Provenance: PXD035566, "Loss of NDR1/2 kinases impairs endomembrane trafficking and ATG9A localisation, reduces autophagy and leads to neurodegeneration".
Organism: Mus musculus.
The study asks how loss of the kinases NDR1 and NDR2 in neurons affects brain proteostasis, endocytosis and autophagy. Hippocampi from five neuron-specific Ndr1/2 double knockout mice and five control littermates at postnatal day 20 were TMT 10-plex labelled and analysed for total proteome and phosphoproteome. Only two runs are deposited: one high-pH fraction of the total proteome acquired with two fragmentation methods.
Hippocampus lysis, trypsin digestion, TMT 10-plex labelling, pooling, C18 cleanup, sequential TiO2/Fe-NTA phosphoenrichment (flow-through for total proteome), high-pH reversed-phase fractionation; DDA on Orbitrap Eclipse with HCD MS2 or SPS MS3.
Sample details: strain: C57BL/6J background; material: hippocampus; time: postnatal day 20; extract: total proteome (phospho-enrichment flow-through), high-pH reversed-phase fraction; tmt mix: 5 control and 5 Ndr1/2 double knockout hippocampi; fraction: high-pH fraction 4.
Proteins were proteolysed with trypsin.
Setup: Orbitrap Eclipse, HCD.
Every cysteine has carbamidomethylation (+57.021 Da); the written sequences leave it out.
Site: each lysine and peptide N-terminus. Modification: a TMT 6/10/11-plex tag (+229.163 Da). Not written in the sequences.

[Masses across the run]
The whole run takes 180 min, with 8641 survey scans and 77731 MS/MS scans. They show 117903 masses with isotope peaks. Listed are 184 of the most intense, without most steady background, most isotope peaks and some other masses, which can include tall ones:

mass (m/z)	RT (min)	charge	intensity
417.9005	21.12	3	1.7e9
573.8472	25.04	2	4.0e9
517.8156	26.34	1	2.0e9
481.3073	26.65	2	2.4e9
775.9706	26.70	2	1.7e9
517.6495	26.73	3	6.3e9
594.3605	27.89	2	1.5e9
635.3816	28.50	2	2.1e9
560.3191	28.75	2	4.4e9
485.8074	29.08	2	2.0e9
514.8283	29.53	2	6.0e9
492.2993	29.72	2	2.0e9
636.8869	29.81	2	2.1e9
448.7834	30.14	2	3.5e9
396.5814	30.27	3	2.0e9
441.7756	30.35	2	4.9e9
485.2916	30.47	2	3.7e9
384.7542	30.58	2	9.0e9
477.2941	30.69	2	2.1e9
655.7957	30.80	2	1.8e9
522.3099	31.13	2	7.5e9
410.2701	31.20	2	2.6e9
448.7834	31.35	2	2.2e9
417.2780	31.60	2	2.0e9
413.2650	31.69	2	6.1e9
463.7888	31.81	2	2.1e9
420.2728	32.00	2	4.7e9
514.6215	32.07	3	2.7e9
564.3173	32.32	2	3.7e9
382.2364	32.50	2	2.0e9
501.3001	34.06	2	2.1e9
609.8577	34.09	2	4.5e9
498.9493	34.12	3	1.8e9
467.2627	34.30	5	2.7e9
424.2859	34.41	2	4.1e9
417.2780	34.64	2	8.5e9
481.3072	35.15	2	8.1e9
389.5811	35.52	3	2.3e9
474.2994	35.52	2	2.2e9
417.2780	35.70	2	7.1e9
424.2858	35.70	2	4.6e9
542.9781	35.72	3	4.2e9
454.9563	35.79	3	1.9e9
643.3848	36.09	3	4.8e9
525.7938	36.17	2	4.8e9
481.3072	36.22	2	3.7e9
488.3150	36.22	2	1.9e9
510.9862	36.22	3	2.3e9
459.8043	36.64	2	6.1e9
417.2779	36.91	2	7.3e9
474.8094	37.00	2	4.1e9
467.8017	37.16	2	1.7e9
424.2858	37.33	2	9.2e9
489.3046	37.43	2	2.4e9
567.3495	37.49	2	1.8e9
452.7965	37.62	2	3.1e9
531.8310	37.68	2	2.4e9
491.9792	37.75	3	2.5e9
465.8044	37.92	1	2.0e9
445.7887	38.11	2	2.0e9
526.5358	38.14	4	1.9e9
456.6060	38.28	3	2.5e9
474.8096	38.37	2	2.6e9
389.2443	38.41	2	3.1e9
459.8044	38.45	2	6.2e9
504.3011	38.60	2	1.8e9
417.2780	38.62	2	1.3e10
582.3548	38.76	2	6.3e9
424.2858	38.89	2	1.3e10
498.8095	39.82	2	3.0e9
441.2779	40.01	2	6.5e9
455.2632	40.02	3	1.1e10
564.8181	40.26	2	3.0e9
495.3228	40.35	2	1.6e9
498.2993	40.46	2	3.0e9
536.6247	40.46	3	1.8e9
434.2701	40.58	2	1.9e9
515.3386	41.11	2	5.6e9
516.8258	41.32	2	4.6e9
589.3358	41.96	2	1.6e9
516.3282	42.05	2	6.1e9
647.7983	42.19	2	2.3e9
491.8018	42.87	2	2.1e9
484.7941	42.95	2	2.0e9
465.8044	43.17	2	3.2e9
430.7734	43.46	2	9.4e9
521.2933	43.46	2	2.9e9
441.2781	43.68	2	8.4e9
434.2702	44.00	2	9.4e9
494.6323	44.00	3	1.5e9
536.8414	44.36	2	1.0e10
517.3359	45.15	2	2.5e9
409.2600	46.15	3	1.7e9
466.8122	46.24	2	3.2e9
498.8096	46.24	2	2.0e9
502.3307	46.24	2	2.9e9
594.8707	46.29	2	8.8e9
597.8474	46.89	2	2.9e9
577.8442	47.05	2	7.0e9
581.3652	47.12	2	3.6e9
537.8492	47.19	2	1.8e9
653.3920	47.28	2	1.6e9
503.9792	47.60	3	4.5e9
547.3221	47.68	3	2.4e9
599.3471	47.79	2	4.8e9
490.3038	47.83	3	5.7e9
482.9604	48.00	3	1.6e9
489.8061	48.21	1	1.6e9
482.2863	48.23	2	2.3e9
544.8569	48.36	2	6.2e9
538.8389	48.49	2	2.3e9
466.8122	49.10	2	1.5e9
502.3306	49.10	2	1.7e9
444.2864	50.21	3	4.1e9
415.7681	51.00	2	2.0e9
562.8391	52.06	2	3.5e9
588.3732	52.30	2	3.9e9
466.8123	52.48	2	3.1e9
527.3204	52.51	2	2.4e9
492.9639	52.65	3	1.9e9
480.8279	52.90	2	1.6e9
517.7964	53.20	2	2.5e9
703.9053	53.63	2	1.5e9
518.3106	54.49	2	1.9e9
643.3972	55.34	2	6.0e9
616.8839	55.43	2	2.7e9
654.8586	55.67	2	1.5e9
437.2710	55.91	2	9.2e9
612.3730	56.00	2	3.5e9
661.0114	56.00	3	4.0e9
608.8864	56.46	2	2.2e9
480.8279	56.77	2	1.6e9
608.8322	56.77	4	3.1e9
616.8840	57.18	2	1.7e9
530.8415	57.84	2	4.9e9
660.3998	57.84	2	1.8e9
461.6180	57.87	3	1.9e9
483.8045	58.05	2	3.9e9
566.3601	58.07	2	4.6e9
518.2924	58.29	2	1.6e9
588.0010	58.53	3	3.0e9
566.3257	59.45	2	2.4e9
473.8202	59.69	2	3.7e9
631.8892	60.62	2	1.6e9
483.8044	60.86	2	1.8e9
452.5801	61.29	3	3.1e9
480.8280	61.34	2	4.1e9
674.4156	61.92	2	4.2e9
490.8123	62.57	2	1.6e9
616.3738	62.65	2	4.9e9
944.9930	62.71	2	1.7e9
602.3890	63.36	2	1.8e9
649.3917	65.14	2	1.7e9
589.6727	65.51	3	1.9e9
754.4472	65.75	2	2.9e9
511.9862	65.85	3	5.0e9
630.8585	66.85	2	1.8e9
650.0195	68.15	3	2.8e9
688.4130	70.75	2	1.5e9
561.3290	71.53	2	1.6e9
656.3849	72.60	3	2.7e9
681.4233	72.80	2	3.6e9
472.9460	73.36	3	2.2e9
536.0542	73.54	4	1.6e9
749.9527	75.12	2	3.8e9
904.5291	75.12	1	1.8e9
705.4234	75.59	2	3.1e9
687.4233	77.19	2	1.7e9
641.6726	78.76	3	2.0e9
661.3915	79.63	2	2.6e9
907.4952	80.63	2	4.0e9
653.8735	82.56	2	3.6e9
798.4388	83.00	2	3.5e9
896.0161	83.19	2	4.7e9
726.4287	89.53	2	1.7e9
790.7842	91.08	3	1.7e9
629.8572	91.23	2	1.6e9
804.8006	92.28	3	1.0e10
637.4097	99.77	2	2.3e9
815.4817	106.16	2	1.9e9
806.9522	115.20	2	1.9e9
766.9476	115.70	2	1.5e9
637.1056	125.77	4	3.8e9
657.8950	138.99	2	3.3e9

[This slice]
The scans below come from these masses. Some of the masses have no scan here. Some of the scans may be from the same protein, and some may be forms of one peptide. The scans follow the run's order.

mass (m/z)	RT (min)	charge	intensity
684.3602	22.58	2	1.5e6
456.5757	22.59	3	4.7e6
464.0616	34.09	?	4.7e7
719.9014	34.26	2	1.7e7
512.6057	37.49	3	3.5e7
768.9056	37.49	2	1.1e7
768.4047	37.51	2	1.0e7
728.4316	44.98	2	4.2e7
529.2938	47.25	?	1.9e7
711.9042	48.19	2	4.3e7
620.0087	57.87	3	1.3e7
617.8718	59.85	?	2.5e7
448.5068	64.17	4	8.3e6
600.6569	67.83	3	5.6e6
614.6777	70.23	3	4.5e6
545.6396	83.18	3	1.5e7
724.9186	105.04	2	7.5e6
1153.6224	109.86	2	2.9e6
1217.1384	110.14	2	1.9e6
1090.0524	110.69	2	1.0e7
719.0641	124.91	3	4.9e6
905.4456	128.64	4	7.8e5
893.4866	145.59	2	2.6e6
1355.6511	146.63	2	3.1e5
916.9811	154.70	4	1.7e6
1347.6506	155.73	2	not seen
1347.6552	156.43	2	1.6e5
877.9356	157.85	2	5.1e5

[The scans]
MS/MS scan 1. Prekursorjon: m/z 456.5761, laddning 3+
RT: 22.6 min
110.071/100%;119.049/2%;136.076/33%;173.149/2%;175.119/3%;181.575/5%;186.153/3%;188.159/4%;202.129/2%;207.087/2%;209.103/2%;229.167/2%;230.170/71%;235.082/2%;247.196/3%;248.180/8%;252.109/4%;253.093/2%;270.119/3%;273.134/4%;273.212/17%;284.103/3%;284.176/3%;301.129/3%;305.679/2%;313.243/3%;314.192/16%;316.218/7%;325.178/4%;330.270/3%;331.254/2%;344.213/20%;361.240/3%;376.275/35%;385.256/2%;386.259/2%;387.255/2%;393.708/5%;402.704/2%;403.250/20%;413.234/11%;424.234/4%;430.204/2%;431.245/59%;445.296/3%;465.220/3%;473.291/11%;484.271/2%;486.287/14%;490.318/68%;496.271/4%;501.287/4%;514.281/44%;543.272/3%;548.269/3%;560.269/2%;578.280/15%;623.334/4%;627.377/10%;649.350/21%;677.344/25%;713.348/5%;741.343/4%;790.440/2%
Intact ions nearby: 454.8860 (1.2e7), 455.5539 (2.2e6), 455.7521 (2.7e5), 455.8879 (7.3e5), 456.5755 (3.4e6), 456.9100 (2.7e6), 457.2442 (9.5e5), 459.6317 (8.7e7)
Peaks accounted for: 110.071 -> imm. H; 136.076 -> imm. Y; 230.170 -> whole tag; 252.109 -> int(HN); 273.134 -> int(YH-CO); 301.129 -> int(YH); 305.679 -> y3-NH3^2; 314.192 -> y3^2; 316.218 -> a1; 344.213 -> b1; 376.275 -> y1; 403.250 -> a2; 413.234 -> b2-H2O; 431.245 -> b2; 473.291 -> y2-NH3; 490.318 -> y2; 514.281 -> b3-CH4SO; 560.269 -> b3-H2O; 578.280 -> b3; 627.377 -> y3; 677.344 -> b4-CH4SO; 713.348 -> a4; 741.343 -> b4; 790.440 -> y4
Possible peptides:
1. NSM[Oxidation]YHNK - 99%
Protein: Protein arginine N-methyltransferase 8 (Prmt8, Q6PAK3)

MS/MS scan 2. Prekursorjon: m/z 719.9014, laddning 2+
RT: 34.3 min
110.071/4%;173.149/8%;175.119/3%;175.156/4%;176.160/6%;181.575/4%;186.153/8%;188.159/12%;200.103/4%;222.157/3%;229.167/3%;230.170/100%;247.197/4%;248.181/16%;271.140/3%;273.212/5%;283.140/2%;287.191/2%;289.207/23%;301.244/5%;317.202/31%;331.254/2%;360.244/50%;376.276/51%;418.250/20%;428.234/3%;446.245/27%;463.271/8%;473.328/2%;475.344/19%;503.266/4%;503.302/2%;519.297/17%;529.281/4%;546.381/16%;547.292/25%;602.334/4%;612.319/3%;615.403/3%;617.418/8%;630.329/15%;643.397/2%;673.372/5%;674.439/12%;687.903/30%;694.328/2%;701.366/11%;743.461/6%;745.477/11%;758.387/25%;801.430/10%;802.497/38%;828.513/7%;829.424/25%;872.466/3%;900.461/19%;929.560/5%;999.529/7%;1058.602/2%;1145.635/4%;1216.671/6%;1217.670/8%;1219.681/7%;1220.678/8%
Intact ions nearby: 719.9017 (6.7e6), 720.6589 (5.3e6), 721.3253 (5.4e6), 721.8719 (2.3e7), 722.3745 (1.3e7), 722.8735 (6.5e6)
Peaks accounted for: 200.103 -> int(AGA); 230.170 -> whole tag; 271.140 -> int(AGAA); 289.207 -> a1; 317.202 -> b1; 376.276 -> y1; 418.250 -> a2; 428.234 -> b2-H2O; 446.245 -> b2; 475.344 -> y2; 519.297 -> a3; 529.281 -> b3-H2O; 546.381 -> y3; 547.292 -> b3; 617.418 -> y4; 630.329 -> b4-CH4SO; 674.439 -> y5; 687.903 -> prec-CH4SO^2; 694.328 -> b4; 701.366 -> b5-CH4SO; 745.477 -> y6; 758.387 -> b6-CH4SO; 828.513 -> y7-CH4SO; 829.424 -> b7-CH4SO; 900.461 -> b8-CH4SO; 929.560 -> y8-CH4SO; 999.529 -> b9-CH4SO; 1058.602 -> y9-CH4SO
Possible peptides:
1. SETM[Oxidation]AGAAVK - 99%
Protein: NAD(P)H-hydrate epimerase (Naxe, Q8K4Z3)

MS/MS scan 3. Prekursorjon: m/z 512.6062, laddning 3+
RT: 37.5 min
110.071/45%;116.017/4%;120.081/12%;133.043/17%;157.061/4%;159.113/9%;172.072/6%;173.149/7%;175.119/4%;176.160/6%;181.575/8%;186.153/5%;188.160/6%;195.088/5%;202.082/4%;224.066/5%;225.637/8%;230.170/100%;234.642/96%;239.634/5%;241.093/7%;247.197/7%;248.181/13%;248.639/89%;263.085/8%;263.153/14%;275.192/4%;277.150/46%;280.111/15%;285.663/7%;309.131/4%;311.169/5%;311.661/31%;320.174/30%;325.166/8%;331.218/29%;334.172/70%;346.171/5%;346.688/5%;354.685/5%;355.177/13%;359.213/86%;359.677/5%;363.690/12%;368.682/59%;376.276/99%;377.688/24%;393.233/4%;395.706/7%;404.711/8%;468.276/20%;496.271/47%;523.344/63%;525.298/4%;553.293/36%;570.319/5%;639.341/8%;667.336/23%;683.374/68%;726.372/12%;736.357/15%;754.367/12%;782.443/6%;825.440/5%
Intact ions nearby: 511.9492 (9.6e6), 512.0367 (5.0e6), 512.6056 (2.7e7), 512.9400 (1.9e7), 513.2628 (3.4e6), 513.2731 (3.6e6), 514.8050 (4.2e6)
Peaks accounted for: 110.071 -> imm. H; 120.081 -> imm. F; 133.043 -> imm. C(cam); 172.072 -> int(GN); 195.088 -> int(HG); 202.082 -> int(NS); 230.170 -> whole tag; 239.634 -> b2-H2O^2; 248.639 -> b2^2; 277.150 -> b3^2; 309.131 -> int(HGN); 325.166 -> b4-H2O^2; 331.218 -> a1; 334.172 -> b4^2; 359.213 -> b1; 368.682 -> b5-H2O^2; 376.276 -> y1; 377.688 -> b5^2; 468.276 -> a2; 496.271 -> b2; 523.344 -> y2; 525.298 -> a3; 553.293 -> b3; 639.341 -> a4; 667.336 -> b4; 683.374 -> y3; 726.372 -> a5; 736.357 -> b5-H2O; 754.367 -> b5; 782.443 -> y4
Possible peptides:
1. EHGNSVCFK - 99%
Protein: Potassium/sodium hyperpolarization-activated cyclic nucleotide-gated channel 1 (Hcn1, O88704)

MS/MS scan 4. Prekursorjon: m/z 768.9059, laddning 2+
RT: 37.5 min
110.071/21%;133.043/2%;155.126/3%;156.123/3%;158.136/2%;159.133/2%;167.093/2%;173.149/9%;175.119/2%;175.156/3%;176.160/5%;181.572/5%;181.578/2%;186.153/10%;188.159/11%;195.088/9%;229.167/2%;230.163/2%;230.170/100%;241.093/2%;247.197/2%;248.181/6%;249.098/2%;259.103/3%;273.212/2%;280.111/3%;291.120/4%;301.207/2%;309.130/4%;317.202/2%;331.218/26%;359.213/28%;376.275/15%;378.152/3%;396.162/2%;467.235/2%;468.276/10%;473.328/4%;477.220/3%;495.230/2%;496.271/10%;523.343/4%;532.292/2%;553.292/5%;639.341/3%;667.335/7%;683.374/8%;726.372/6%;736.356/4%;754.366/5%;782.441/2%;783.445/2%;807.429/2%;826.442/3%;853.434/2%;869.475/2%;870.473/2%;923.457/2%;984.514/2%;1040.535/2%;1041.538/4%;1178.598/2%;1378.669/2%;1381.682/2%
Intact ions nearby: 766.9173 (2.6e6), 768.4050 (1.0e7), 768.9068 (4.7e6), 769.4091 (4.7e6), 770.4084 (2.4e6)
Peaks accounted for: 110.071 -> imm. H; 133.043 -> imm. C(cam); 230.170 -> whole tag; 241.093 -> int(GNS-H2O); 259.103 -> int(GNS); 309.130 -> int(HGN); 331.218 -> a1; 359.213 -> b1; 376.275 -> y1; 396.162 -> int(HGNS); 468.276 -> a2; 496.271 -> b2; 523.343 -> y2; 553.292 -> b3; 639.341 -> a4; 667.335 -> b4; 683.374 -> y3; 726.372 -> a5; 736.356 -> b5-H2O; 754.366 -> b5; 782.441 -> y4; 783.445 -> y4 13C; 853.434 -> b6; 869.475 -> y5; 870.473 -> y5 13C; 1040.535 -> y7; 1041.538 -> y7 13C
Possible peptides:
1. EHGNSVCFK with an M+1 precursor - 99%
Protein: Potassium/sodium hyperpolarization-activated cyclic nucleotide-gated channel 1 (Hcn1, O88704)

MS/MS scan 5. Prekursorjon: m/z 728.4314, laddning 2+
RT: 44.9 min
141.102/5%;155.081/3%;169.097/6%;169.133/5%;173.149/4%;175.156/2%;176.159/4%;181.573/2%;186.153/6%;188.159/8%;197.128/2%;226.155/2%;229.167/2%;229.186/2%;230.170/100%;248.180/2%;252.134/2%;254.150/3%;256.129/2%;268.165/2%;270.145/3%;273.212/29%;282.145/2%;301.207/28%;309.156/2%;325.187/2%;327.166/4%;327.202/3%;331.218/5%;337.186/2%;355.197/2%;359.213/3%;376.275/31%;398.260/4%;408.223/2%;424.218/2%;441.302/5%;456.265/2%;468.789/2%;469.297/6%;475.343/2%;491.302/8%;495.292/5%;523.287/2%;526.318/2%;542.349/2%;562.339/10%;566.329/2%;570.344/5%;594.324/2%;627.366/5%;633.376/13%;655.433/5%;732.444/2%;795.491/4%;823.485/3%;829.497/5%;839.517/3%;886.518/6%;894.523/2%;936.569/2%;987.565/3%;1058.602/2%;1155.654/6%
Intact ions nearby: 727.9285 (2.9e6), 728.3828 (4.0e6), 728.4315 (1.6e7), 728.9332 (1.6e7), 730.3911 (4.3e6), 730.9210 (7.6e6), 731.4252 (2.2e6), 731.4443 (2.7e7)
Peaks accounted for: 141.102 -> int(PA-CO); 155.081 -> int(GP); 169.097 -> int(PA); 169.133 -> int(PV-CO); 197.128 -> int(PV); 230.170 -> whole tag; 252.134 -> int(PAT-H2O); 254.150 -> int(GPV); 256.129 -> int(TGP); 268.165 -> int(PVA); 270.145 -> int(PAT); 273.212 -> a1; 301.207 -> b1; 325.187 -> int(GPVA); 327.166 -> int(PATG); 355.197 -> int(TGPV); 376.275 -> y1; 398.260 -> b2; 424.218 -> int(PATGP); 441.302 -> a3; 469.297 -> b3; 491.302 -> y2; 523.287 -> int(PATGPV); 542.349 -> a4; 562.339 -> y3; 570.344 -> b4; 627.366 -> b5; 633.376 -> y4; 732.444 -> y5; 795.491 -> a7; 823.485 -> b7; 829.497 -> y6; 886.518 -> y7; 894.523 -> b8; 987.565 -> y8; 1058.602 -> y9; 1155.654 -> y10
Possible peptides:
1. APATGPVAADK - 99%
Protein: Potassium/sodium hyperpolarization-activated cyclic nucleotide-gated channel 1 (Hcn1, O88704)

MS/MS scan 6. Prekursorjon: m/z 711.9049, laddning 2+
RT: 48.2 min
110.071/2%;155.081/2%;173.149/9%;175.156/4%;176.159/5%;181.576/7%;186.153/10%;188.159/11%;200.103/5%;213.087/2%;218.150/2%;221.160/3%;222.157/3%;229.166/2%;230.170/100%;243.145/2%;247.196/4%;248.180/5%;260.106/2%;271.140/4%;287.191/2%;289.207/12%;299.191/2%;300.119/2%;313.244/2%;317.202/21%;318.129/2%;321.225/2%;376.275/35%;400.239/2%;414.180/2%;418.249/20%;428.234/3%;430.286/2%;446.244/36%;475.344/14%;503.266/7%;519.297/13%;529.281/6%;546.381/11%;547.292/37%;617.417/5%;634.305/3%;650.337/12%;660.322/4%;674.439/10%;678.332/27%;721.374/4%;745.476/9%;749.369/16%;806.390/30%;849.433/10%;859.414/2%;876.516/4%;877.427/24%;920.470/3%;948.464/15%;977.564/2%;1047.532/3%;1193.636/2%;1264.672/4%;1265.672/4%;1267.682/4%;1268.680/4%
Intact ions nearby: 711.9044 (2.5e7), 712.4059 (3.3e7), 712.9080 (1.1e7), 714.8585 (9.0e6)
Relative to scan 2, the neutral mass is about 15.99 Da lighter. Recurring here: scan 2's b2, b3, y1, y2, y3, y4, y5 and y6. Moved by the same mass: scan 2's b4 to 678.332.
Peaks accounted for: 200.103 -> int(AGA); 230.170 -> whole tag; 260.106 -> int(MAG); 271.140 -> int(AGAA); 289.207 -> a1; 317.202 -> b1; 376.275 -> y1; 418.249 -> a2; 428.234 -> b2-H2O; 446.244 -> b2; 475.344 -> y2; 519.297 -> a3; 529.281 -> b3-H2O; 546.381 -> y3; 547.292 -> b3; 617.417 -> y4; 650.337 -> a4; 660.322 -> b4-H2O; 674.439 -> y5; 678.332 -> b4; 721.374 -> a5; 745.476 -> y6; 749.369 -> b5; 806.390 -> b6; 849.433 -> a7; 859.414 -> b7-H2O; 876.516 -> y7; 877.427 -> b7; 920.470 -> a8; 948.464 -> b8; 977.564 -> y8; 1047.532 -> b9
Possible peptides:
1. SETMAGAAVK - 99%
Protein: NAD(P)H-hydrate epimerase (Naxe, Q8K4Z3)

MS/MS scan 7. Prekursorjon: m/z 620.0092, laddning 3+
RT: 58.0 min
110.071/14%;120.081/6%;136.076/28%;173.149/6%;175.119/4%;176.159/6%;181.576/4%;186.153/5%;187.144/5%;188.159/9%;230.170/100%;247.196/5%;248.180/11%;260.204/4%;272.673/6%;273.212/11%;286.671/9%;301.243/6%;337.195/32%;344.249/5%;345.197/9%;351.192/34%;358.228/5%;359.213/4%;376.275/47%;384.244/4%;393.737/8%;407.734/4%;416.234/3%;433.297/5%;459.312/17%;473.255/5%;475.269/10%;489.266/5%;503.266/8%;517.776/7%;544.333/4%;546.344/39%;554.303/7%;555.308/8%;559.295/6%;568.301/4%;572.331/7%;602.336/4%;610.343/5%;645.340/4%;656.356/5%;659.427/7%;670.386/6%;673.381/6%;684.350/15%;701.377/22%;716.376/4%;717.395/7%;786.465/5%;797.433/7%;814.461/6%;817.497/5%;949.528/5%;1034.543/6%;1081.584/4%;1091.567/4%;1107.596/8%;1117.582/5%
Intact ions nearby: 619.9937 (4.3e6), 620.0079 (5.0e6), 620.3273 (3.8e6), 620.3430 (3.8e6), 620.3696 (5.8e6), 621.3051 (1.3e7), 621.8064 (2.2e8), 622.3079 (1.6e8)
Peaks accounted for: 136.076 -> imm. Y; 230.170 -> whole tag; 286.671 -> b3^2; 351.192 -> b4^2; 376.275 -> y1; 407.734 -> b5^2; 459.312 -> y2-CH4SO; 489.266 -> b6^2; 517.776 -> b7^2; 546.344 -> y3-CH4SO; 555.308 -> b3-NH3; 559.295 -> b8-H2O^2; 568.301 -> b8^2; 572.331 -> b3; 610.343 -> y3; 659.427 -> y4-CH4SO; 673.381 -> a4; 684.350 -> b4-NH3; 701.377 -> b4; 786.465 -> a5; 797.433 -> b5-NH3; 814.461 -> b5; 817.497 -> y6-CH4SO; 1034.543 -> b7; 1117.582 -> b8-H2O
Possible peptides:
1. RGEEIYGTISM[Oxidation]K - 99%
Protein: Protein arginine N-methyltransferase 8 (Prmt8, Q6PAK3)

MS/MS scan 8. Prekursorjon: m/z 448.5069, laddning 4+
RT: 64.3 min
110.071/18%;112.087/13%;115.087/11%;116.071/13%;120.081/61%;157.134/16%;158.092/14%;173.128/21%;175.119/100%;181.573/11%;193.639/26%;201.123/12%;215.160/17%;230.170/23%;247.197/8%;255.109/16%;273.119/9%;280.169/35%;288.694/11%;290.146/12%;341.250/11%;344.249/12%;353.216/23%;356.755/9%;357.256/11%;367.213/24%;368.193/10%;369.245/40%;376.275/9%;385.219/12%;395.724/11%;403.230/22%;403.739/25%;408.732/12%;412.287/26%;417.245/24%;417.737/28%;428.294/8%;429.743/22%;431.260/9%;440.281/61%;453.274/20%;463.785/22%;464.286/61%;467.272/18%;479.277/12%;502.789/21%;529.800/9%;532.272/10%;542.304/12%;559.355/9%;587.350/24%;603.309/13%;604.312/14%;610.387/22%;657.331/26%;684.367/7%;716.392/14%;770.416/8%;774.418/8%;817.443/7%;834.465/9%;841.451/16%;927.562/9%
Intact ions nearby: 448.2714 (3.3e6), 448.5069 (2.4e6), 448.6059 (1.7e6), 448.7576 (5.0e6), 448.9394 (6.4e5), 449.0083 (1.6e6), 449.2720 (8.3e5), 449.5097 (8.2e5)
Peaks accounted for: 112.087 -> imm. R-NH3; 120.081 -> imm. F; 158.092 -> y1-NH3; 173.128 -> int(TV-CO); 175.119 -> y1; 193.639 -> b1^2; 201.123 -> int(TV); 230.170 -> whole tag; 273.119 -> y2-NH3; 280.169 -> y4^2; 290.146 -> y2; 367.213 -> b4^2; 385.219 -> y3-H2O; 403.230 -> y3; 408.732 -> b5-H2O^2; 417.737 -> b5^2; 429.743 -> y7^2; 440.281 -> b2-NH3; 467.272 -> b6^2; 479.277 -> y8^2; 502.789 -> b7^2; 529.800 -> y9^2; 542.304 -> y4-NH3; 587.350 -> b3-NH3; 657.331 -> y5-NH3; 716.392 -> b4-NH3; 770.416 -> y6-NH3; 817.443 -> b5-NH3; 834.465 -> b5; 841.451 -> y7-NH3
Possible peptides:
1. RAFETVAIDRLDR - 60%
2. RAFETVALDRLDR - 35%
Protein: Potassium/sodium hyperpolarization-activated cyclic nucleotide-gated channel 1 (Hcn1, O88704) (or a close relative)

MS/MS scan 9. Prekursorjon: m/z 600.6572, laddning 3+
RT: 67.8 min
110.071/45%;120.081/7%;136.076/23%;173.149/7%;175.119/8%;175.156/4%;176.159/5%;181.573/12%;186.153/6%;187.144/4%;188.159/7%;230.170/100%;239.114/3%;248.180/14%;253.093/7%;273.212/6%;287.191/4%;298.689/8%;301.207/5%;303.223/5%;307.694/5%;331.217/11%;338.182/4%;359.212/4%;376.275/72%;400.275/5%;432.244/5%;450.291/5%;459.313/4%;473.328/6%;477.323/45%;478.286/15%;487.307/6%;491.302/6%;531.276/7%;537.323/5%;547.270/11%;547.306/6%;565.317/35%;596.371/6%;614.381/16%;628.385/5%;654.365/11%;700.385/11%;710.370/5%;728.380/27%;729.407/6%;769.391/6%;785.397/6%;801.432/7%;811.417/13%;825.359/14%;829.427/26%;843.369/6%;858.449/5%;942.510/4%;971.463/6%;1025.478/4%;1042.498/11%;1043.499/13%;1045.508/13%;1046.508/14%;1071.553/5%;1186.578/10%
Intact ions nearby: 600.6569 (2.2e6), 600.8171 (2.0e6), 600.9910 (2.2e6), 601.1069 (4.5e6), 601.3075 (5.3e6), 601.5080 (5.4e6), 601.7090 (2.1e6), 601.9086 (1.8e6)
Peaks accounted for: 110.071 -> imm. H; 120.081 -> imm. F; 136.076 -> imm. Y; 230.170 -> whole tag; 239.114 -> int(HT); 253.093 -> int(DH); 298.689 -> y3-H2O^2; 303.223 -> a1; 307.694 -> y3^2; 331.217 -> b1; 376.275 -> y1; 450.291 -> a2; 459.313 -> y2-H2O; 477.323 -> y2; 478.286 -> b2; 537.323 -> a3; 547.306 -> b3-H2O; 565.317 -> b3; 596.371 -> y3-H2O; 614.381 -> y3; 700.385 -> a4; 710.370 -> b4-H2O; 728.380 -> b4; 729.407 -> y4; 801.432 -> a5; 811.417 -> b5-H2O; 829.427 -> b5; 858.449 -> y5; 942.510 -> b6; 1071.553 -> b7; 1186.578 -> b8
Possible peptides:
1. TFSYTLEDHTK - 99%
Protein: Kelch-like ECH-associated protein 1 (Keap1, Q9Z2X8)

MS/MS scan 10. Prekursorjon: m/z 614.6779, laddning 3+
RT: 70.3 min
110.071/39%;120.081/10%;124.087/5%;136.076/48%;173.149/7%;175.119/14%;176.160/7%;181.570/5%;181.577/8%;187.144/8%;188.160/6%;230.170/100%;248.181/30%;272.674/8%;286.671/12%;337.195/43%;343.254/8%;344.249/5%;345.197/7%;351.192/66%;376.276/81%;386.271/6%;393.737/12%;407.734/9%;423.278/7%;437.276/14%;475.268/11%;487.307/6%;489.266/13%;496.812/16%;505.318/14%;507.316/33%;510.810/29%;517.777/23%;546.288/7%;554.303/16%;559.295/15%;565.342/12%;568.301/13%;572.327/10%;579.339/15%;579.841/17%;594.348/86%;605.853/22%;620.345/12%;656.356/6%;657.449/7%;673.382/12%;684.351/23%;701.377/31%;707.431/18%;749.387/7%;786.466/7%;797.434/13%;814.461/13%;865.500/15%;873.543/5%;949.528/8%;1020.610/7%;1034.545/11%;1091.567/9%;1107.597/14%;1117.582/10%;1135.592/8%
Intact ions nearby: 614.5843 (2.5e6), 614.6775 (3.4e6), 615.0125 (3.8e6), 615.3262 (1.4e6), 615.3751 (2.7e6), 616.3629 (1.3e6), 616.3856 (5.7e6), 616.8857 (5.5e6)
Compared with scan 7, this peptide measures about 15.99 Da lighter. Shared peaks include that scan's b4^2, b5, b5^2, b6^2, b7, b7^2, b8^2 and y1. Shifted by that mass: that scan's y3 to 594.348.
Peaks accounted for: 136.076 -> imm. Y; 230.170 -> whole tag; 286.671 -> b3^2; 351.192 -> b4^2; 376.276 -> y1; 386.271 -> b1; 407.734 -> b5^2; 489.266 -> b6^2; 507.316 -> y2; 517.777 -> b7^2; 559.295 -> b8-H2O^2; 568.301 -> b8^2; 594.348 -> y3; 673.382 -> a4; 684.351 -> b4-NH3; 701.377 -> b4; 707.431 -> y4; 786.466 -> a5; 797.434 -> b5-NH3; 814.461 -> b5; 865.500 -> y6; 1034.545 -> b7; 1107.597 -> a8; 1117.582 -> b8-H2O; 1135.592 -> b8
Possible peptides:
1. RGEEIYGTISMK - 99%
Protein: Protein arginine N-methyltransferase 8 (Prmt8, Q6PAK3)

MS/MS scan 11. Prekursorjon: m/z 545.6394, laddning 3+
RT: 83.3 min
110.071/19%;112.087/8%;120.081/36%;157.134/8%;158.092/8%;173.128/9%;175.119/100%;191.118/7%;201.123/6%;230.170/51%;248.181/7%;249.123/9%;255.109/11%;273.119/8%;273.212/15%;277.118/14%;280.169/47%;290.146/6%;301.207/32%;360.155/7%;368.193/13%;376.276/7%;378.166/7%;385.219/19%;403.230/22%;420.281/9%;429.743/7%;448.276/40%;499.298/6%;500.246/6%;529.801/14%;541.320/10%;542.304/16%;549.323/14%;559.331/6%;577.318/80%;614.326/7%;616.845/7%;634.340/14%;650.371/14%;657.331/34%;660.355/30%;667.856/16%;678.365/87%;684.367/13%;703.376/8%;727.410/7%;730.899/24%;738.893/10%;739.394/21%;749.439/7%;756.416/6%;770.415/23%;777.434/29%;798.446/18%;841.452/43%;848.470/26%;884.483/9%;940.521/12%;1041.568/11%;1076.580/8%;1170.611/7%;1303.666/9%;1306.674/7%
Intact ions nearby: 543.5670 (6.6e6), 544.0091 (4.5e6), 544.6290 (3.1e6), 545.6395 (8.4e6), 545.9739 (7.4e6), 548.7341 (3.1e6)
Peaks accounted for: 112.087 -> imm. R-NH3; 120.081 -> imm. F; 158.092 -> y1-NH3; 173.128 -> int(TV-CO); 175.119 -> y1; 201.123 -> int(TV); 230.170 -> whole tag; 249.123 -> int(FE-CO); 273.119 -> y2-NH3; 273.212 -> a1; 277.118 -> int(FE); 280.169 -> y4^2; 290.146 -> y2; 301.207 -> b1; 360.155 -> int(FET-H2O); 378.166 -> int(FET); 385.219 -> y3-H2O; 403.230 -> y3; 420.281 -> a2; 429.743 -> y7^2; 448.276 -> b2; 500.246 -> int(DRLD); 529.801 -> y9^2; 541.320 -> y4-H2O; 542.304 -> y4-NH3; 549.323 -> a3; 559.331 -> y4; 577.318 -> b3; 616.845 -> b9^2; 650.371 -> a4; 657.331 -> y5-NH3; 660.355 -> b4-H2O; 667.856 -> y11^2; 678.365 -> b4; 730.899 -> b11^2; 749.439 -> a5; 770.415 -> y6-NH3; 777.434 -> b5; 841.452 -> y7-NH3; 848.470 -> b6; 940.521 -> y8-NH3; 1041.568 -> y9-NH3; 1076.580 -> b8; 1170.611 -> y10-NH3
Possible peptides:
1. AFETVAIDRLDR - 60%
2. AFETVALDRLDR - 35%
Protein: Potassium/sodium hyperpolarization-activated cyclic nucleotide-gated channel 1 (Hcn1, O88704) (or a close relative)

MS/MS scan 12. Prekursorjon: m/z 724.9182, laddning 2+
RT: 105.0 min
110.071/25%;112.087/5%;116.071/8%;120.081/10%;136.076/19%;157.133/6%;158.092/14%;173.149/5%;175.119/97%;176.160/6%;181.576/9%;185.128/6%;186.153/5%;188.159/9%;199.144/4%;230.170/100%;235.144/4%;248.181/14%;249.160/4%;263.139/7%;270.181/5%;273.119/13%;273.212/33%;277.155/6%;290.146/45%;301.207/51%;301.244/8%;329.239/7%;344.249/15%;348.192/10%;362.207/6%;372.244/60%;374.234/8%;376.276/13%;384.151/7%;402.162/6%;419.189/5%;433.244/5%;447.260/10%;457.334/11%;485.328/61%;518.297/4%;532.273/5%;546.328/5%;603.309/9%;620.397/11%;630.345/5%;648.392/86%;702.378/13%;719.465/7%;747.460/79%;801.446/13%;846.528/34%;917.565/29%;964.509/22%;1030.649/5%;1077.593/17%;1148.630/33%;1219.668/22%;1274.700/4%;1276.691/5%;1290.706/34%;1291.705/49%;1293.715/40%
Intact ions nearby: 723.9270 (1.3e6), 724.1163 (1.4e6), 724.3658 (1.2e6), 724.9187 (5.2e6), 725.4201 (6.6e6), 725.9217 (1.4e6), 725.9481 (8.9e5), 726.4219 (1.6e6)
Peaks accounted for: 112.087 -> imm. R-NH3; 136.076 -> imm. Y; 157.133 -> int(AL-CO); 158.092 -> y1-NH3; 175.119 -> y1; 185.128 -> int(AL); 199.144 -> int(VV); 230.170 -> whole tag; 235.144 -> int(YV-CO); 249.160 -> int(LY-CO); 263.139 -> int(YV); 270.181 -> int(VVA); 273.119 -> y2-NH3; 273.212 -> a1; 277.155 -> int(LY); 290.146 -> y2; 301.207 -> b1; 344.249 -> a2; 348.192 -> int(ALY); 362.207 -> int(YVV); 372.244 -> b2; 402.162 -> y3-NH3; 419.189 -> y3; 433.244 -> int(YVVA); 447.260 -> int(ALYV); 457.334 -> a3; 485.328 -> b3; 532.273 -> y4; 603.309 -> y5; 620.397 -> a4; 648.392 -> b4; 702.378 -> y6; 719.465 -> a5; 747.460 -> b5; 801.446 -> y7; 846.528 -> b6; 917.565 -> b7; 964.509 -> y8; 1030.649 -> b8; 1077.593 -> y9; 1148.630 -> y10
Possible peptides:
1. AALYVVAIEDR - 99%
Protein: Protein arginine N-methyltransferase 8 (Prmt8, Q6PAK3)

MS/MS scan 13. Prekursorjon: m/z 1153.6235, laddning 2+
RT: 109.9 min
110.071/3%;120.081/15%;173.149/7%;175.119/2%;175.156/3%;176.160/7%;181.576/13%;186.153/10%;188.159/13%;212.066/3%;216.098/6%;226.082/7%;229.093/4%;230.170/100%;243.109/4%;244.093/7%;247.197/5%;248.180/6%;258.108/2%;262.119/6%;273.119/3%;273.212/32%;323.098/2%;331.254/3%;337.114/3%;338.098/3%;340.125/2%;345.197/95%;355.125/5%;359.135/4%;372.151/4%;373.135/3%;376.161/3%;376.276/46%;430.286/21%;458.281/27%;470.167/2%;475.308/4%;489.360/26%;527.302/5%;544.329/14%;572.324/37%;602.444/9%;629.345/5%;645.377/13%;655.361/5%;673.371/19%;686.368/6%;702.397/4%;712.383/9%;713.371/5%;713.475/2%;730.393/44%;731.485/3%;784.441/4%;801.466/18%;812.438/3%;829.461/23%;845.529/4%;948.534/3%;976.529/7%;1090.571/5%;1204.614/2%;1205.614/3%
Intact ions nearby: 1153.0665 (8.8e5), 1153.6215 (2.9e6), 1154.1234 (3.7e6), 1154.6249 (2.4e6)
Peaks accounted for: 120.081 -> imm. F; 216.098 -> int(NT); 226.082 -> int(EN-H2O); 229.093 -> int(NN); 230.170 -> whole tag; 243.109 -> int(NQ); 244.093 -> int(EN); 258.108 -> int(QE); 262.119 -> int(FN); 273.119 -> int(NTG); 345.197 -> b1; 355.125 -> int(ENE-H2O); 372.151 -> int(NQE); 373.135 -> int(ENE); 376.161 -> int(FNN); 376.276 -> y1; 430.286 -> a2; 458.281 -> b2; 489.360 -> y2; 544.329 -> a3; 572.324 -> b3; 602.444 -> y3; 645.377 -> a4; 655.361 -> b4-H2O; 673.371 -> b4; 702.397 -> a5; 712.383 -> b5-H2O; 713.371 -> b5-NH3; 713.475 -> y4-H2O; 730.393 -> b5; 731.485 -> y4; 801.466 -> a6; 812.438 -> b6-NH3; 829.461 -> b6; 845.529 -> y5; 948.534 -> a7; 976.529 -> b7; 1090.571 -> b8; 1204.614 -> b9; 1205.614 -> b9 13C
Possible peptides:
1. DLNTGVFNNQENEILK - 99%
Protein: Potassium/sodium hyperpolarization-activated cyclic nucleotide-gated channel 1 (Hcn1, O88704)

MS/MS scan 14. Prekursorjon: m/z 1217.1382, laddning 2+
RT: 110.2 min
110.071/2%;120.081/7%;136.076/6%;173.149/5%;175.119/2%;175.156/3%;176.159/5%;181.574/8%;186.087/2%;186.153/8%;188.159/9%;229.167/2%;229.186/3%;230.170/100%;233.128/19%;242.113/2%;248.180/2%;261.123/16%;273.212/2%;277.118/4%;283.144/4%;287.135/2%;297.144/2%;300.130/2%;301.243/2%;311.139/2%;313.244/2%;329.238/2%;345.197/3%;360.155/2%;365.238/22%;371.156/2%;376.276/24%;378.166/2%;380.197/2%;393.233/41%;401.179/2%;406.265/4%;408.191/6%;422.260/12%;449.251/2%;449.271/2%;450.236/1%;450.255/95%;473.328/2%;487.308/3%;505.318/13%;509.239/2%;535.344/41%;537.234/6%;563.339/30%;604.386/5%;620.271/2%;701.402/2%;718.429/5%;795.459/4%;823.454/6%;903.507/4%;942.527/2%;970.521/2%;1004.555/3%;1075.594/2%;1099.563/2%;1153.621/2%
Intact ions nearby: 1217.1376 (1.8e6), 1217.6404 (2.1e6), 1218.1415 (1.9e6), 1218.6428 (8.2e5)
Peaks accounted for: 120.081 -> imm. F; 136.076 -> imm. Y; 186.087 -> int(GQ); 230.170 -> whole tag; 233.128 -> int(PY-CO); 261.123 -> int(PY); 277.118 -> int(FE); 283.144 -> int(YF-CO); 287.135 -> int(TGQ); 300.130 -> int(GQN); 311.139 -> int(YF); 360.155 -> int(FET-H2O); 365.238 -> a1; 376.276 -> y1; 378.166 -> int(FET); 393.233 -> b1; 401.179 -> int(TGQN); 408.191 -> int(PYF); 422.260 -> a2; 450.255 -> b2; 487.308 -> y2-H2O; 505.318 -> y2; 535.344 -> a3; 537.234 -> int(PYFE); 563.339 -> b3; 604.386 -> y3; 701.402 -> y4-NH3; 718.429 -> y4; 795.459 -> a5; 823.454 -> b5; 903.507 -> y6; 942.527 -> a6; 970.521 -> b6; 1004.555 -> y7; 1075.594 -> y8; 1099.563 -> b7
Possible peptides:
1. YGIPYFETSAATGQNVEK - 99%
Protein: Ras-related protein Rab-27B (Rab27b, Q99P58)

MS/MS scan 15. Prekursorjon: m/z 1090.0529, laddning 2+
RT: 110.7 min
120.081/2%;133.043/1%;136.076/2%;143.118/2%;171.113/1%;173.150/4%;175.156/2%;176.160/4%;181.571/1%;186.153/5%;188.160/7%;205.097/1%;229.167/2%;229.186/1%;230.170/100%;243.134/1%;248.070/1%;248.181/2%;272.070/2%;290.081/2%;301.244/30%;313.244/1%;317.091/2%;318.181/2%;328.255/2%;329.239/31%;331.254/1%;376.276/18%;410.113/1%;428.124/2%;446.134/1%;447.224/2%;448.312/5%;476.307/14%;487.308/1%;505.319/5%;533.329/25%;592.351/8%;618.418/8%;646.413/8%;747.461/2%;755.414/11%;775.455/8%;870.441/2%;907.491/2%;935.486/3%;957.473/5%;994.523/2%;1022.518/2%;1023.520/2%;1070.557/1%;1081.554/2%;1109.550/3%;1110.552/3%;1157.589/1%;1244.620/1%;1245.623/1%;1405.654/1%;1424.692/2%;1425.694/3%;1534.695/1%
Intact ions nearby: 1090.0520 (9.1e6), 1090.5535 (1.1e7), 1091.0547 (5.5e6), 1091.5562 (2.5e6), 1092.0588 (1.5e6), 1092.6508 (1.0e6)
Peaks accounted for: 120.081 -> imm. F; 133.043 -> imm. C(cam); 136.076 -> imm. Y; 143.118 -> int(GI-CO); 171.113 -> int(GI); 205.097 -> int(FG); 230.170 -> whole tag; 243.134 -> int(IE); 248.070 -> int(CS); 272.070 -> int(EC-H2O); 290.081 -> int(EC); 301.244 -> a1; 318.181 -> int(FGI); 329.239 -> b1; 376.276 -> y1; 447.224 -> int(FGIE); 448.312 -> a2; 476.307 -> b2; 487.308 -> y2-H2O; 505.319 -> y2; 533.329 -> b3; 592.351 -> y3; 618.418 -> a4; 646.413 -> b4; 747.461 -> a5; 755.414 -> y4; 775.455 -> b5; 870.441 -> y5; 907.491 -> a6; 935.486 -> b6; 957.473 -> y6; 994.523 -> a7; 1022.518 -> b7; 1023.520 -> b7 13C; 1070.557 -> y7; 1081.554 -> a8; 1109.550 -> b8; 1110.552 -> b8 13C; 1157.589 -> y8; 1244.620 -> y9; 1245.623 -> y9 13C; 1424.692 -> b11
Possible peptides:
1. VFGIECSSISDYSEK - 99%
Protein: Protein arginine N-methyltransferase 8 (Prmt8, Q6PAK3)

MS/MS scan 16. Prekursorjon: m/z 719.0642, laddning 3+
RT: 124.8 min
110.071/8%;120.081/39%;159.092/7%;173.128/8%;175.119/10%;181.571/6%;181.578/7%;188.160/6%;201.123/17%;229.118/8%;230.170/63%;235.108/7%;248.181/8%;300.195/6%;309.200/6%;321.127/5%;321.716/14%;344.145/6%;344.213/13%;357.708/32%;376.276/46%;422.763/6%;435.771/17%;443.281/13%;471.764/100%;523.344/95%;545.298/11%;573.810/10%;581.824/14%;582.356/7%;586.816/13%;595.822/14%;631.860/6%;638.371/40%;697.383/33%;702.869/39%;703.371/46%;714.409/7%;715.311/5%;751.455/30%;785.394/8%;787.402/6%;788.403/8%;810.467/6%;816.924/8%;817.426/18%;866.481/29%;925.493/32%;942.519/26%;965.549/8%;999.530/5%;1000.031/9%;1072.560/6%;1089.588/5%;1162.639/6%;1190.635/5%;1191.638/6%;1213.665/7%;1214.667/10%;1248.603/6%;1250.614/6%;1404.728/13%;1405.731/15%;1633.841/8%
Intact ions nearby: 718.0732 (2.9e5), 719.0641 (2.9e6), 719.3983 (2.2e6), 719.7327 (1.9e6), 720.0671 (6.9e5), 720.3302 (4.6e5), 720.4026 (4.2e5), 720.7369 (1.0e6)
Peaks accounted for: 120.081 -> imm. F; 173.128 -> int(TV-CO); 201.123 -> int(TV); 229.118 -> int(DL); 230.170 -> whole tag; 300.195 -> b3^2; 344.145 -> int(DLD); 344.213 -> b1; 357.708 -> b4^2; 376.276 -> y1; 443.281 -> b2; 471.764 -> b6^2; 523.344 -> y2; 545.298 -> b7^2; 582.356 -> b3-NH3; 586.816 -> b8-H2O^2; 595.822 -> b8^2; 638.371 -> y3; 697.383 -> b4-NH3; 702.869 -> b10^2; 703.371 -> b10^2 13C; 714.409 -> b4; 751.455 -> y4; 810.467 -> b5-NH3; 816.924 -> b12^2; 866.481 -> y5; 925.493 -> b6-NH3; 942.519 -> b6; 965.549 -> y6; 1072.560 -> b7-NH3; 1089.588 -> b7; 1162.639 -> a8; 1190.635 -> b8; 1191.638 -> b8 13C; 1213.665 -> y8; 1214.667 -> y8 13C; 1404.728 -> b10; 1405.731 -> b10 13C
Possible peptides:
1. NVRDLDFTVDLDFK - 99%
Protein: Protein arginine N-methyltransferase 8 (Prmt8, Q6PAK3)

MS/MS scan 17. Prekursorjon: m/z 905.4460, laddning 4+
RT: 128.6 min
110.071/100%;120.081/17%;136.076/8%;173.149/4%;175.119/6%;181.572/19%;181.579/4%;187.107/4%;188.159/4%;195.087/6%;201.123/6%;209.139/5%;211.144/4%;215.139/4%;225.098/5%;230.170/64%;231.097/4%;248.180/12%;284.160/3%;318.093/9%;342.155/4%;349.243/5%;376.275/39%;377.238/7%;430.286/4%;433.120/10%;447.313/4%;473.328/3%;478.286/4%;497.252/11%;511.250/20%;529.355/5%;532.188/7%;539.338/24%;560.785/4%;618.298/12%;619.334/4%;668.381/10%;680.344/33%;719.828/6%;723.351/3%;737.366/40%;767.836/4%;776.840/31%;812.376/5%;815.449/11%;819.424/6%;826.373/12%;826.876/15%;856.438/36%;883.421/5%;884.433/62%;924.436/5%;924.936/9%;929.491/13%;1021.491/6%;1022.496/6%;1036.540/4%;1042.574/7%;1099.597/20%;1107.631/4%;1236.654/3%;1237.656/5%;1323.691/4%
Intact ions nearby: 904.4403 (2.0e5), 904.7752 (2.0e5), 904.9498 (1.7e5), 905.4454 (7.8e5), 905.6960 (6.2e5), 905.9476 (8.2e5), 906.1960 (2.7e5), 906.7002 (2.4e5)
Peaks accounted for: 110.071 -> imm. H; 120.081 -> imm. F; 136.076 -> imm. Y; 195.087 -> int(HG); 201.123 -> int(TV); 215.139 -> int(LT); 225.098 -> int(SH); 230.170 -> whole tag; 231.097 -> int(TE); 318.093 -> int(DSD); 342.155 -> int(GFH); 349.243 -> a1; 376.275 -> y1; 377.238 -> b1; 433.120 -> int(DSDD); 478.286 -> b2; 511.250 -> b7^2; 539.338 -> y2; 560.785 -> b8^2; 618.298 -> b9^2; 668.381 -> y3; 680.344 -> b4; 737.366 -> b5; 767.836 -> b12-H2O^2; 776.840 -> b12^2; 815.449 -> y4; 826.373 -> b13^2; 826.876 -> b13^2 13C; 856.438 -> a6; 884.433 -> b6; 924.436 -> b15-H2O^2; 924.936 -> b15-H2O^2 13C; 929.491 -> y5; 1021.491 -> b7; 1022.496 -> b7 13C; 1042.574 -> y6; 1099.597 -> y7; 1236.654 -> y8; 1237.656 -> y8 13C; 1323.691 -> y9
Possible peptides:
1. FTSDGFHVDSDDVLTVTETSHGLNFEYK - 99%
Protein: Serine/threonine-protein kinase LMTK1 (Aatk, Q80YE4)

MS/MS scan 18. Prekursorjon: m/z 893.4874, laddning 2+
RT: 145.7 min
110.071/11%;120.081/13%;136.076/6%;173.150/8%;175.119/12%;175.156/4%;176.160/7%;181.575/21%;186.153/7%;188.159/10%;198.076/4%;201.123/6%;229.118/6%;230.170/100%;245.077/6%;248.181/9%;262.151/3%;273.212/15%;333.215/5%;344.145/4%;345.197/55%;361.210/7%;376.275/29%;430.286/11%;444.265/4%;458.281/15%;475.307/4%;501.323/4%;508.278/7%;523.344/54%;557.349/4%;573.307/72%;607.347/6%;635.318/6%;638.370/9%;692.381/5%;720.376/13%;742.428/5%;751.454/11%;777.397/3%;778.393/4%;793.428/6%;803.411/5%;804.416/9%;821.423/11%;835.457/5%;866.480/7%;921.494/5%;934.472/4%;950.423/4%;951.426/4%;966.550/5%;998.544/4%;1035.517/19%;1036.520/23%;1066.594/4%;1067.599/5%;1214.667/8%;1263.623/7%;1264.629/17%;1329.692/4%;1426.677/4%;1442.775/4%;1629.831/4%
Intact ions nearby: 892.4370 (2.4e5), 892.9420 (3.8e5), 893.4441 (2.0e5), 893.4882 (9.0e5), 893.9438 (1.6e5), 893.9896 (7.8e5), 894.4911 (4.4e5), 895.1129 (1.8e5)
Against scan 16, the neutral mass is about 369.21 Da lighter. The peaks in common include scan 16's y1, y2, y3, y4 and y5. Shifted by that mass: that scan's b4 to 345.197 (b1 here), b6 to 573.307 (b3 here), b7 to 720.376 (b4 here), b8 to 821.423 (b5 here), b10 to 1035.517 (b7 here).
Peaks accounted for: 120.081 -> imm. F; 201.123 -> int(TV); 229.118 -> int(LD); 230.170 -> whole tag; 344.145 -> int(DLD); 345.197 -> b1; 376.275 -> y1; 430.286 -> a2; 458.281 -> b2; 523.344 -> y2; 573.307 -> b3; 638.370 -> y3; 692.381 -> a4; 720.376 -> b4; 751.454 -> y4; 793.428 -> a5; 803.411 -> b5-H2O; 821.423 -> b5; 866.480 -> y5; 1035.517 -> b7; 1036.520 -> b7 13C; 1066.594 -> y7; 1263.623 -> b9
Possible peptides:
1. DLDFTVDLDFK - 99%
Protein: Protein arginine N-methyltransferase 8 (Prmt8, Q6PAK3)

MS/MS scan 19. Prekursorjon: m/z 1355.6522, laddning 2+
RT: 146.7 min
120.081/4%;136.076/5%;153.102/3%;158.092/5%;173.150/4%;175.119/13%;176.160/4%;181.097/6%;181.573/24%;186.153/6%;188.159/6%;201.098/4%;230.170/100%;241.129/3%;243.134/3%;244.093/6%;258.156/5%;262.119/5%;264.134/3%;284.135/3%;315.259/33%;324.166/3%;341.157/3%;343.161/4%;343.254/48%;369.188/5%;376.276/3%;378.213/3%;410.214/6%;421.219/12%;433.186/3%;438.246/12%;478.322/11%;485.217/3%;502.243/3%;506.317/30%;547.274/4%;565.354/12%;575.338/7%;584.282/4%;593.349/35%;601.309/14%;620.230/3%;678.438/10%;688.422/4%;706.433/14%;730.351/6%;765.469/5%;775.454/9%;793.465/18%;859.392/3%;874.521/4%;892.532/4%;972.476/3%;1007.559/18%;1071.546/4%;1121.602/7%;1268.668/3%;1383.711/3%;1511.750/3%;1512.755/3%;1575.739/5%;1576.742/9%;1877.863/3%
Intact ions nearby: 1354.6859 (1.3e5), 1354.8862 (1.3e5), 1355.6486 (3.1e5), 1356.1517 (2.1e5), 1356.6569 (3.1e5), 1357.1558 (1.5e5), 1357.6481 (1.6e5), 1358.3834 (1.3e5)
Peaks accounted for: 120.081 -> imm. F; 136.076 -> imm. Y; 158.092 -> y1-NH3; 175.119 -> y1; 230.170 -> whole tag; 243.134 -> int(LE); 244.093 -> int(NE); 258.156 -> y2-CH4SO; 262.119 -> int(NF); 315.259 -> a1; 343.161 -> int(NEV); 343.254 -> b1; 478.322 -> a2; 502.243 -> y4-CH4SO; 506.317 -> b2; 565.354 -> a3; 575.338 -> b3-H2O; 593.349 -> b3; 678.438 -> a4; 688.422 -> b4-H2O; 706.433 -> b4; 765.469 -> a5; 775.454 -> b5-H2O; 793.465 -> b5; 874.521 -> b6-H2O; 892.532 -> b6; 1007.559 -> b7; 1121.602 -> b8; 1268.668 -> b9; 1511.750 -> b11; 1512.755 -> b11 13C
Possible peptides:
1. LYSLSVDNFNEVLEEYPM[Oxidation]M[Oxidation]R - 99%
Protein: Potassium/sodium hyperpolarization-activated cyclic nucleotide-gated channel 1 (Hcn1, O88704) (or a close relative)

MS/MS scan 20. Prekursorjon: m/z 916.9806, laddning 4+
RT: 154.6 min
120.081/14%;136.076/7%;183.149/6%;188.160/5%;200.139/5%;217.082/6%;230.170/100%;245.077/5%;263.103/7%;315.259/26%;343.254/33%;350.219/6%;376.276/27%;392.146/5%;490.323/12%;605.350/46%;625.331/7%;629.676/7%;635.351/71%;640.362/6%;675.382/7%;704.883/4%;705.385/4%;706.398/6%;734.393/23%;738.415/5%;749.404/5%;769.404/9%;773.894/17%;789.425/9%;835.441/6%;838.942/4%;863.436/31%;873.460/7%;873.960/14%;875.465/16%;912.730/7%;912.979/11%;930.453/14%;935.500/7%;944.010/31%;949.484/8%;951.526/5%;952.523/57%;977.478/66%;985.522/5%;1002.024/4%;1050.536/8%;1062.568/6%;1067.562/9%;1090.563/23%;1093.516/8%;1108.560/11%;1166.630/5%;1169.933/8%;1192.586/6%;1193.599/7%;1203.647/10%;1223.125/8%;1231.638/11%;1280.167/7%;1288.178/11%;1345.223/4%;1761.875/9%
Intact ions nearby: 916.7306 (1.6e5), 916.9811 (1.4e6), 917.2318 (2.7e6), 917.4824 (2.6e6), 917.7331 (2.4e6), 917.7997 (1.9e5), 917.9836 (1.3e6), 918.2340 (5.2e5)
Peaks accounted for: 120.081 -> imm. F; 217.082 -> int(SE); 230.170 -> whole tag; 245.077 -> int(DE); 263.103 -> int(FD); 315.259 -> a1; 343.254 -> b1; 376.276 -> y1; 392.146 -> int(FDE); 490.323 -> b2; 605.350 -> b3; 625.331 -> int(PLREE); 635.351 -> y13^3; 640.362 -> y8^2; 675.382 -> y3-NH3; 704.883 -> y9^2; 705.385 -> y9^2 13C; 706.398 -> a4; 734.393 -> b4; 738.415 -> int(PLREEI); 749.404 -> y16^3; 769.404 -> y10^2; 789.425 -> y4-NH3; 835.441 -> a5; 838.942 -> y11-NH3^2; 863.436 -> b5; 912.730 -> prec-NH3^4; 912.979 -> prec-NH3^4 13C; 944.010 -> y13-NH3^2; 949.484 -> a6; 952.523 -> y13^2; 977.478 -> b6; 1050.536 -> y6-NH3; 1062.568 -> a7; 1067.562 -> y6; 1090.563 -> b7; 1166.630 -> y7; 1193.599 -> b18^2; 1203.647 -> b8; 1223.125 -> y18-NH3^2; 1231.638 -> y18^2; 1288.178 -> y19^2; 1761.875 -> b13
Possible peptides:
1. IFDEENILSELNDPLREEIVNFNCRK - 99%
Protein: Potassium/sodium hyperpolarization-activated cyclic nucleotide-gated channel 1 (Hcn1, O88704)

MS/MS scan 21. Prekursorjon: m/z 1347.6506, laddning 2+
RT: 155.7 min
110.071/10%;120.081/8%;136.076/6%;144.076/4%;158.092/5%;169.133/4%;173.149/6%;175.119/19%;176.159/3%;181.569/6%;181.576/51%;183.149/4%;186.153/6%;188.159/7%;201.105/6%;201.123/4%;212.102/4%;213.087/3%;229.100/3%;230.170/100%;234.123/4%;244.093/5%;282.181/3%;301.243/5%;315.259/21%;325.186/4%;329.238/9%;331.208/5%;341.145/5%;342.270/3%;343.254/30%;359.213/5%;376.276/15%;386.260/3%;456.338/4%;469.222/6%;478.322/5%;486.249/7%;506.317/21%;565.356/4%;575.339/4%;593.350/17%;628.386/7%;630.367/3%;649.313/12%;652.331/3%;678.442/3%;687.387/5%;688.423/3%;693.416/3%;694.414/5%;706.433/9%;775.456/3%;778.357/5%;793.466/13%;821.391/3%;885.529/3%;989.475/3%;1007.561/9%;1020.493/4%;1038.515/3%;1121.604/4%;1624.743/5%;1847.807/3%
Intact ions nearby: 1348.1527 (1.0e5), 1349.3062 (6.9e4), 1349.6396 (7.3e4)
Compared with scan 19, this peptide measures about 16.00 Da lighter. Shared peaks include that scan's b1, b2, b3, b4, b5, b7, b8 and y1.
Peaks accounted for: 120.081 -> imm. F; 136.076 -> imm. Y; 158.092 -> y1-NH3; 175.119 -> y1; 230.170 -> whole tag; 315.259 -> a1; 343.254 -> b1; 478.322 -> a2; 486.249 -> y4-CH4SO; 506.317 -> b2; 565.356 -> a3; 575.339 -> b3-H2O; 593.350 -> b3; 649.313 -> y5-CH4SO; 678.442 -> a4; 688.423 -> b4-H2O; 706.433 -> b4; 775.456 -> b5-H2O; 778.357 -> y12-H2O^2; 793.466 -> b5; 1007.561 -> b7; 1121.604 -> b8
Possible peptides:
1. LYSLSVDNFNEVLEEYPM[Oxidation]MR - 55%
2. LYSLSVDNFNEVLEEYPMM[Oxidation]R - 35%
Protein: Potassium/sodium hyperpolarization-activated cyclic nucleotide-gated channel 1 (Hcn1, O88704) (or a close relative)

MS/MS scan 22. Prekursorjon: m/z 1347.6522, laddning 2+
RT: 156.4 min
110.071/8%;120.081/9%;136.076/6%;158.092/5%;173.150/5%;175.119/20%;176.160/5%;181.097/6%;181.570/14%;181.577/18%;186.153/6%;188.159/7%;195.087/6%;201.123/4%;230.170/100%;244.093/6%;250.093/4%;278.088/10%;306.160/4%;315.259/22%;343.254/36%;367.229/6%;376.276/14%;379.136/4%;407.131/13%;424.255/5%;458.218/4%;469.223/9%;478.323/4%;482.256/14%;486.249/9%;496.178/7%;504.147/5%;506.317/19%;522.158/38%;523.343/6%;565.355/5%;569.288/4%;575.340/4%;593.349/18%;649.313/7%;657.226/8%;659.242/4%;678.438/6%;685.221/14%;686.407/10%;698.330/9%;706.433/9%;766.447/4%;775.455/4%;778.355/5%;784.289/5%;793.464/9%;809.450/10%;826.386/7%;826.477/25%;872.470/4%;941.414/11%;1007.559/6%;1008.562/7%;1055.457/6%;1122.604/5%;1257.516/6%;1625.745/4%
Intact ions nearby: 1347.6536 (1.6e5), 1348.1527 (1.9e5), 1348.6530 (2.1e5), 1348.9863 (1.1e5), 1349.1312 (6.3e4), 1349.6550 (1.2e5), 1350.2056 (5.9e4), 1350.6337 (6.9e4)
Against scan 19, this peptide measures about 16.00 Da lighter. The peaks in common include scan 19's b1, b2, b3, b4, b5, b7 and y1.
Peaks accounted for: 120.081 -> imm. F; 136.076 -> imm. Y; 158.092 -> y1-NH3; 175.119 -> y1; 230.170 -> whole tag; 306.160 -> y2; 315.259 -> a1; 343.254 -> b1; 478.323 -> a2; 486.249 -> y4-CH4SO; 506.317 -> b2; 565.355 -> a3; 575.340 -> b3-H2O; 593.349 -> b3; 649.313 -> y5-CH4SO; 678.438 -> a4; 706.433 -> b4; 775.455 -> b5-H2O; 778.355 -> y12-H2O^2; 793.464 -> b5; 1007.559 -> b7; 1008.562 -> b7 13C
Possible peptides:
1. LYSLSVDNFNEVLEEYPM[Oxidation]MR - 85%
2. LYSLSVDNFNEVLEEYPMM[Oxidation]R - 5%
Protein: Potassium/sodium hyperpolarization-activated cyclic nucleotide-gated channel 1 (Hcn1, O88704) (or a close relative)

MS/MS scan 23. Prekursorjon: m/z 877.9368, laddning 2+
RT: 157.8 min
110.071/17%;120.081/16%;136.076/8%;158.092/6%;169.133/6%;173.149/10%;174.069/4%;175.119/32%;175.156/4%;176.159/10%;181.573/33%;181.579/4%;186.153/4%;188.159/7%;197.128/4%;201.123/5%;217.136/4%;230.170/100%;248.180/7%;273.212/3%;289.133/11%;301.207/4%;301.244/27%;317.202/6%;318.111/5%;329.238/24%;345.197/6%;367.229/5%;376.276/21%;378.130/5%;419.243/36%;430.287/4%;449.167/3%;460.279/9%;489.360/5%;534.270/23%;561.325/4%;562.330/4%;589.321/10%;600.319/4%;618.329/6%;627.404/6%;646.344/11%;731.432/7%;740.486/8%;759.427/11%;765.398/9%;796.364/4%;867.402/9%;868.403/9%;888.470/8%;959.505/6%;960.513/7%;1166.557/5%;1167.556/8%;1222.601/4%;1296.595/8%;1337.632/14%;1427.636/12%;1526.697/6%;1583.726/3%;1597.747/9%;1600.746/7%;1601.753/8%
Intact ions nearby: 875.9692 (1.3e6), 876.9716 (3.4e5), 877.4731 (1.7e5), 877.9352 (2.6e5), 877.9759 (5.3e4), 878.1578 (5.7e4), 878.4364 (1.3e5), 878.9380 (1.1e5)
Peaks accounted for: 120.081 -> imm. F; 158.092 -> y1-NH3; 175.119 -> y1; 230.170 -> whole tag; 289.133 -> y2-NH3; 301.244 -> a1; 318.111 -> int(MEG); 329.238 -> b1; 378.130 -> int(FDD); 419.243 -> y3; 449.167 -> int(AFDD); 460.279 -> b2; 534.270 -> y4; 561.325 -> a3; 589.321 -> b3; 646.344 -> b4; 731.432 -> a5; 759.427 -> b5; 796.364 -> y6; 867.402 -> y7; 868.403 -> y7 13C; 888.470 -> b6; 959.505 -> b7; 960.513 -> b7 13C; 1166.557 -> y10
Possible peptides:
1. VMEGLEAFDDLMR - 99%
Protein: Prostaglandin E synthase 2 (Ptges2, Q8BWM0)

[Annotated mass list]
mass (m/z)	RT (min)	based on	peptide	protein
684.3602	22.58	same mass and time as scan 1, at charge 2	NSM[Oxidation]YHNK	Prmt8
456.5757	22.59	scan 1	NSM[Oxidation]YHNK	Prmt8
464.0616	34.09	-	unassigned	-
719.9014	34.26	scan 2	SETM[Oxidation]AGAAVK	Naxe
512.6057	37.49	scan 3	EHGNSVCFK	Hcn1
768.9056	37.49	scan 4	EHGNSVCFK with an M+1 precursor	Hcn1
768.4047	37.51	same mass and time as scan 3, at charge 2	EHGNSVCFK	Hcn1
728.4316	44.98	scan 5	APATGPVAADK	Hcn1
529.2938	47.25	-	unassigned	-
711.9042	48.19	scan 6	SETMAGAAVK	Naxe
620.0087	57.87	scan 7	RGEEIYGTISM[Oxidation]K	Prmt8
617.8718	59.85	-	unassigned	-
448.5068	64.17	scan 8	RAFETVAIDRLDR (I or L uncertain)	Hcn1 (or a close relative)
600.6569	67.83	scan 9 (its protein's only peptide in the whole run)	TFSYTLEDHTK	Keap1 (rests on one peptide)
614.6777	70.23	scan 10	RGEEIYGTISMK	Prmt8
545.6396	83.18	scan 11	AFETVAIDRLDR (I or L uncertain)	Hcn1 (or a close relative)
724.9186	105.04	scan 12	AALYVVAIEDR	Prmt8
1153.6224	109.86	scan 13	DLNTGVFNNQENEILK	Hcn1
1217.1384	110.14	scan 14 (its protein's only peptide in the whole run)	YGIPYFETSAATGQNVEK	Rab27b (rests on one peptide)
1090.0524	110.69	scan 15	VFGIECSSISDYSEK	Prmt8
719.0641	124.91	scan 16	NVRDLDFTVDLDFK	Prmt8
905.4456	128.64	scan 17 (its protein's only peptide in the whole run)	FTSDGFHVDSDDVLTVTETSHGLNFEYK	Aatk (rests on one peptide)
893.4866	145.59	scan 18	DLDFTVDLDFK	Prmt8
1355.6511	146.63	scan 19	LYSLSVDNFNEVLEEYPM[Oxidation]M[Oxidation]R	Hcn1 (or a close relative)
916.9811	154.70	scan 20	IFDEENILSELNDPLREEIVNFNCRK	Hcn1
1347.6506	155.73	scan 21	LYSLSVDNFNEVLEEYPM[Oxidation]MR (site uncertain)	Hcn1 (or a close relative)
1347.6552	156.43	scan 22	LYSLSVDNFNEVLEEYPM[Oxidation]MR (site uncertain)	Hcn1 (or a close relative)
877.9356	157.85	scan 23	VMEGLEAFDDLMR	Ptges2

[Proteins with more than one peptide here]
- Scans 1, 7, 10, 12, 15, 16 and 18: 6 peptides of Protein arginine N-methyltransferase 8 (Prmt8, Q6PAK3). These scans cover residues 101-107, 137-151, 219-229, 350-361 and 366-379 of its 394 residues.
- Scans 3, 4, 5, 8, 11, 13, 19, 20, 21 and 22: 7 peptides of Potassium/sodium hyperpolarization-activated cyclic nucleotide-gated channel 1 (Hcn1, O88704). These scans cover residues 25-35, 49-57, 432-457, 550-582 and 597-612 of its 910 residues. 3 of the peptides could also come from a close relative.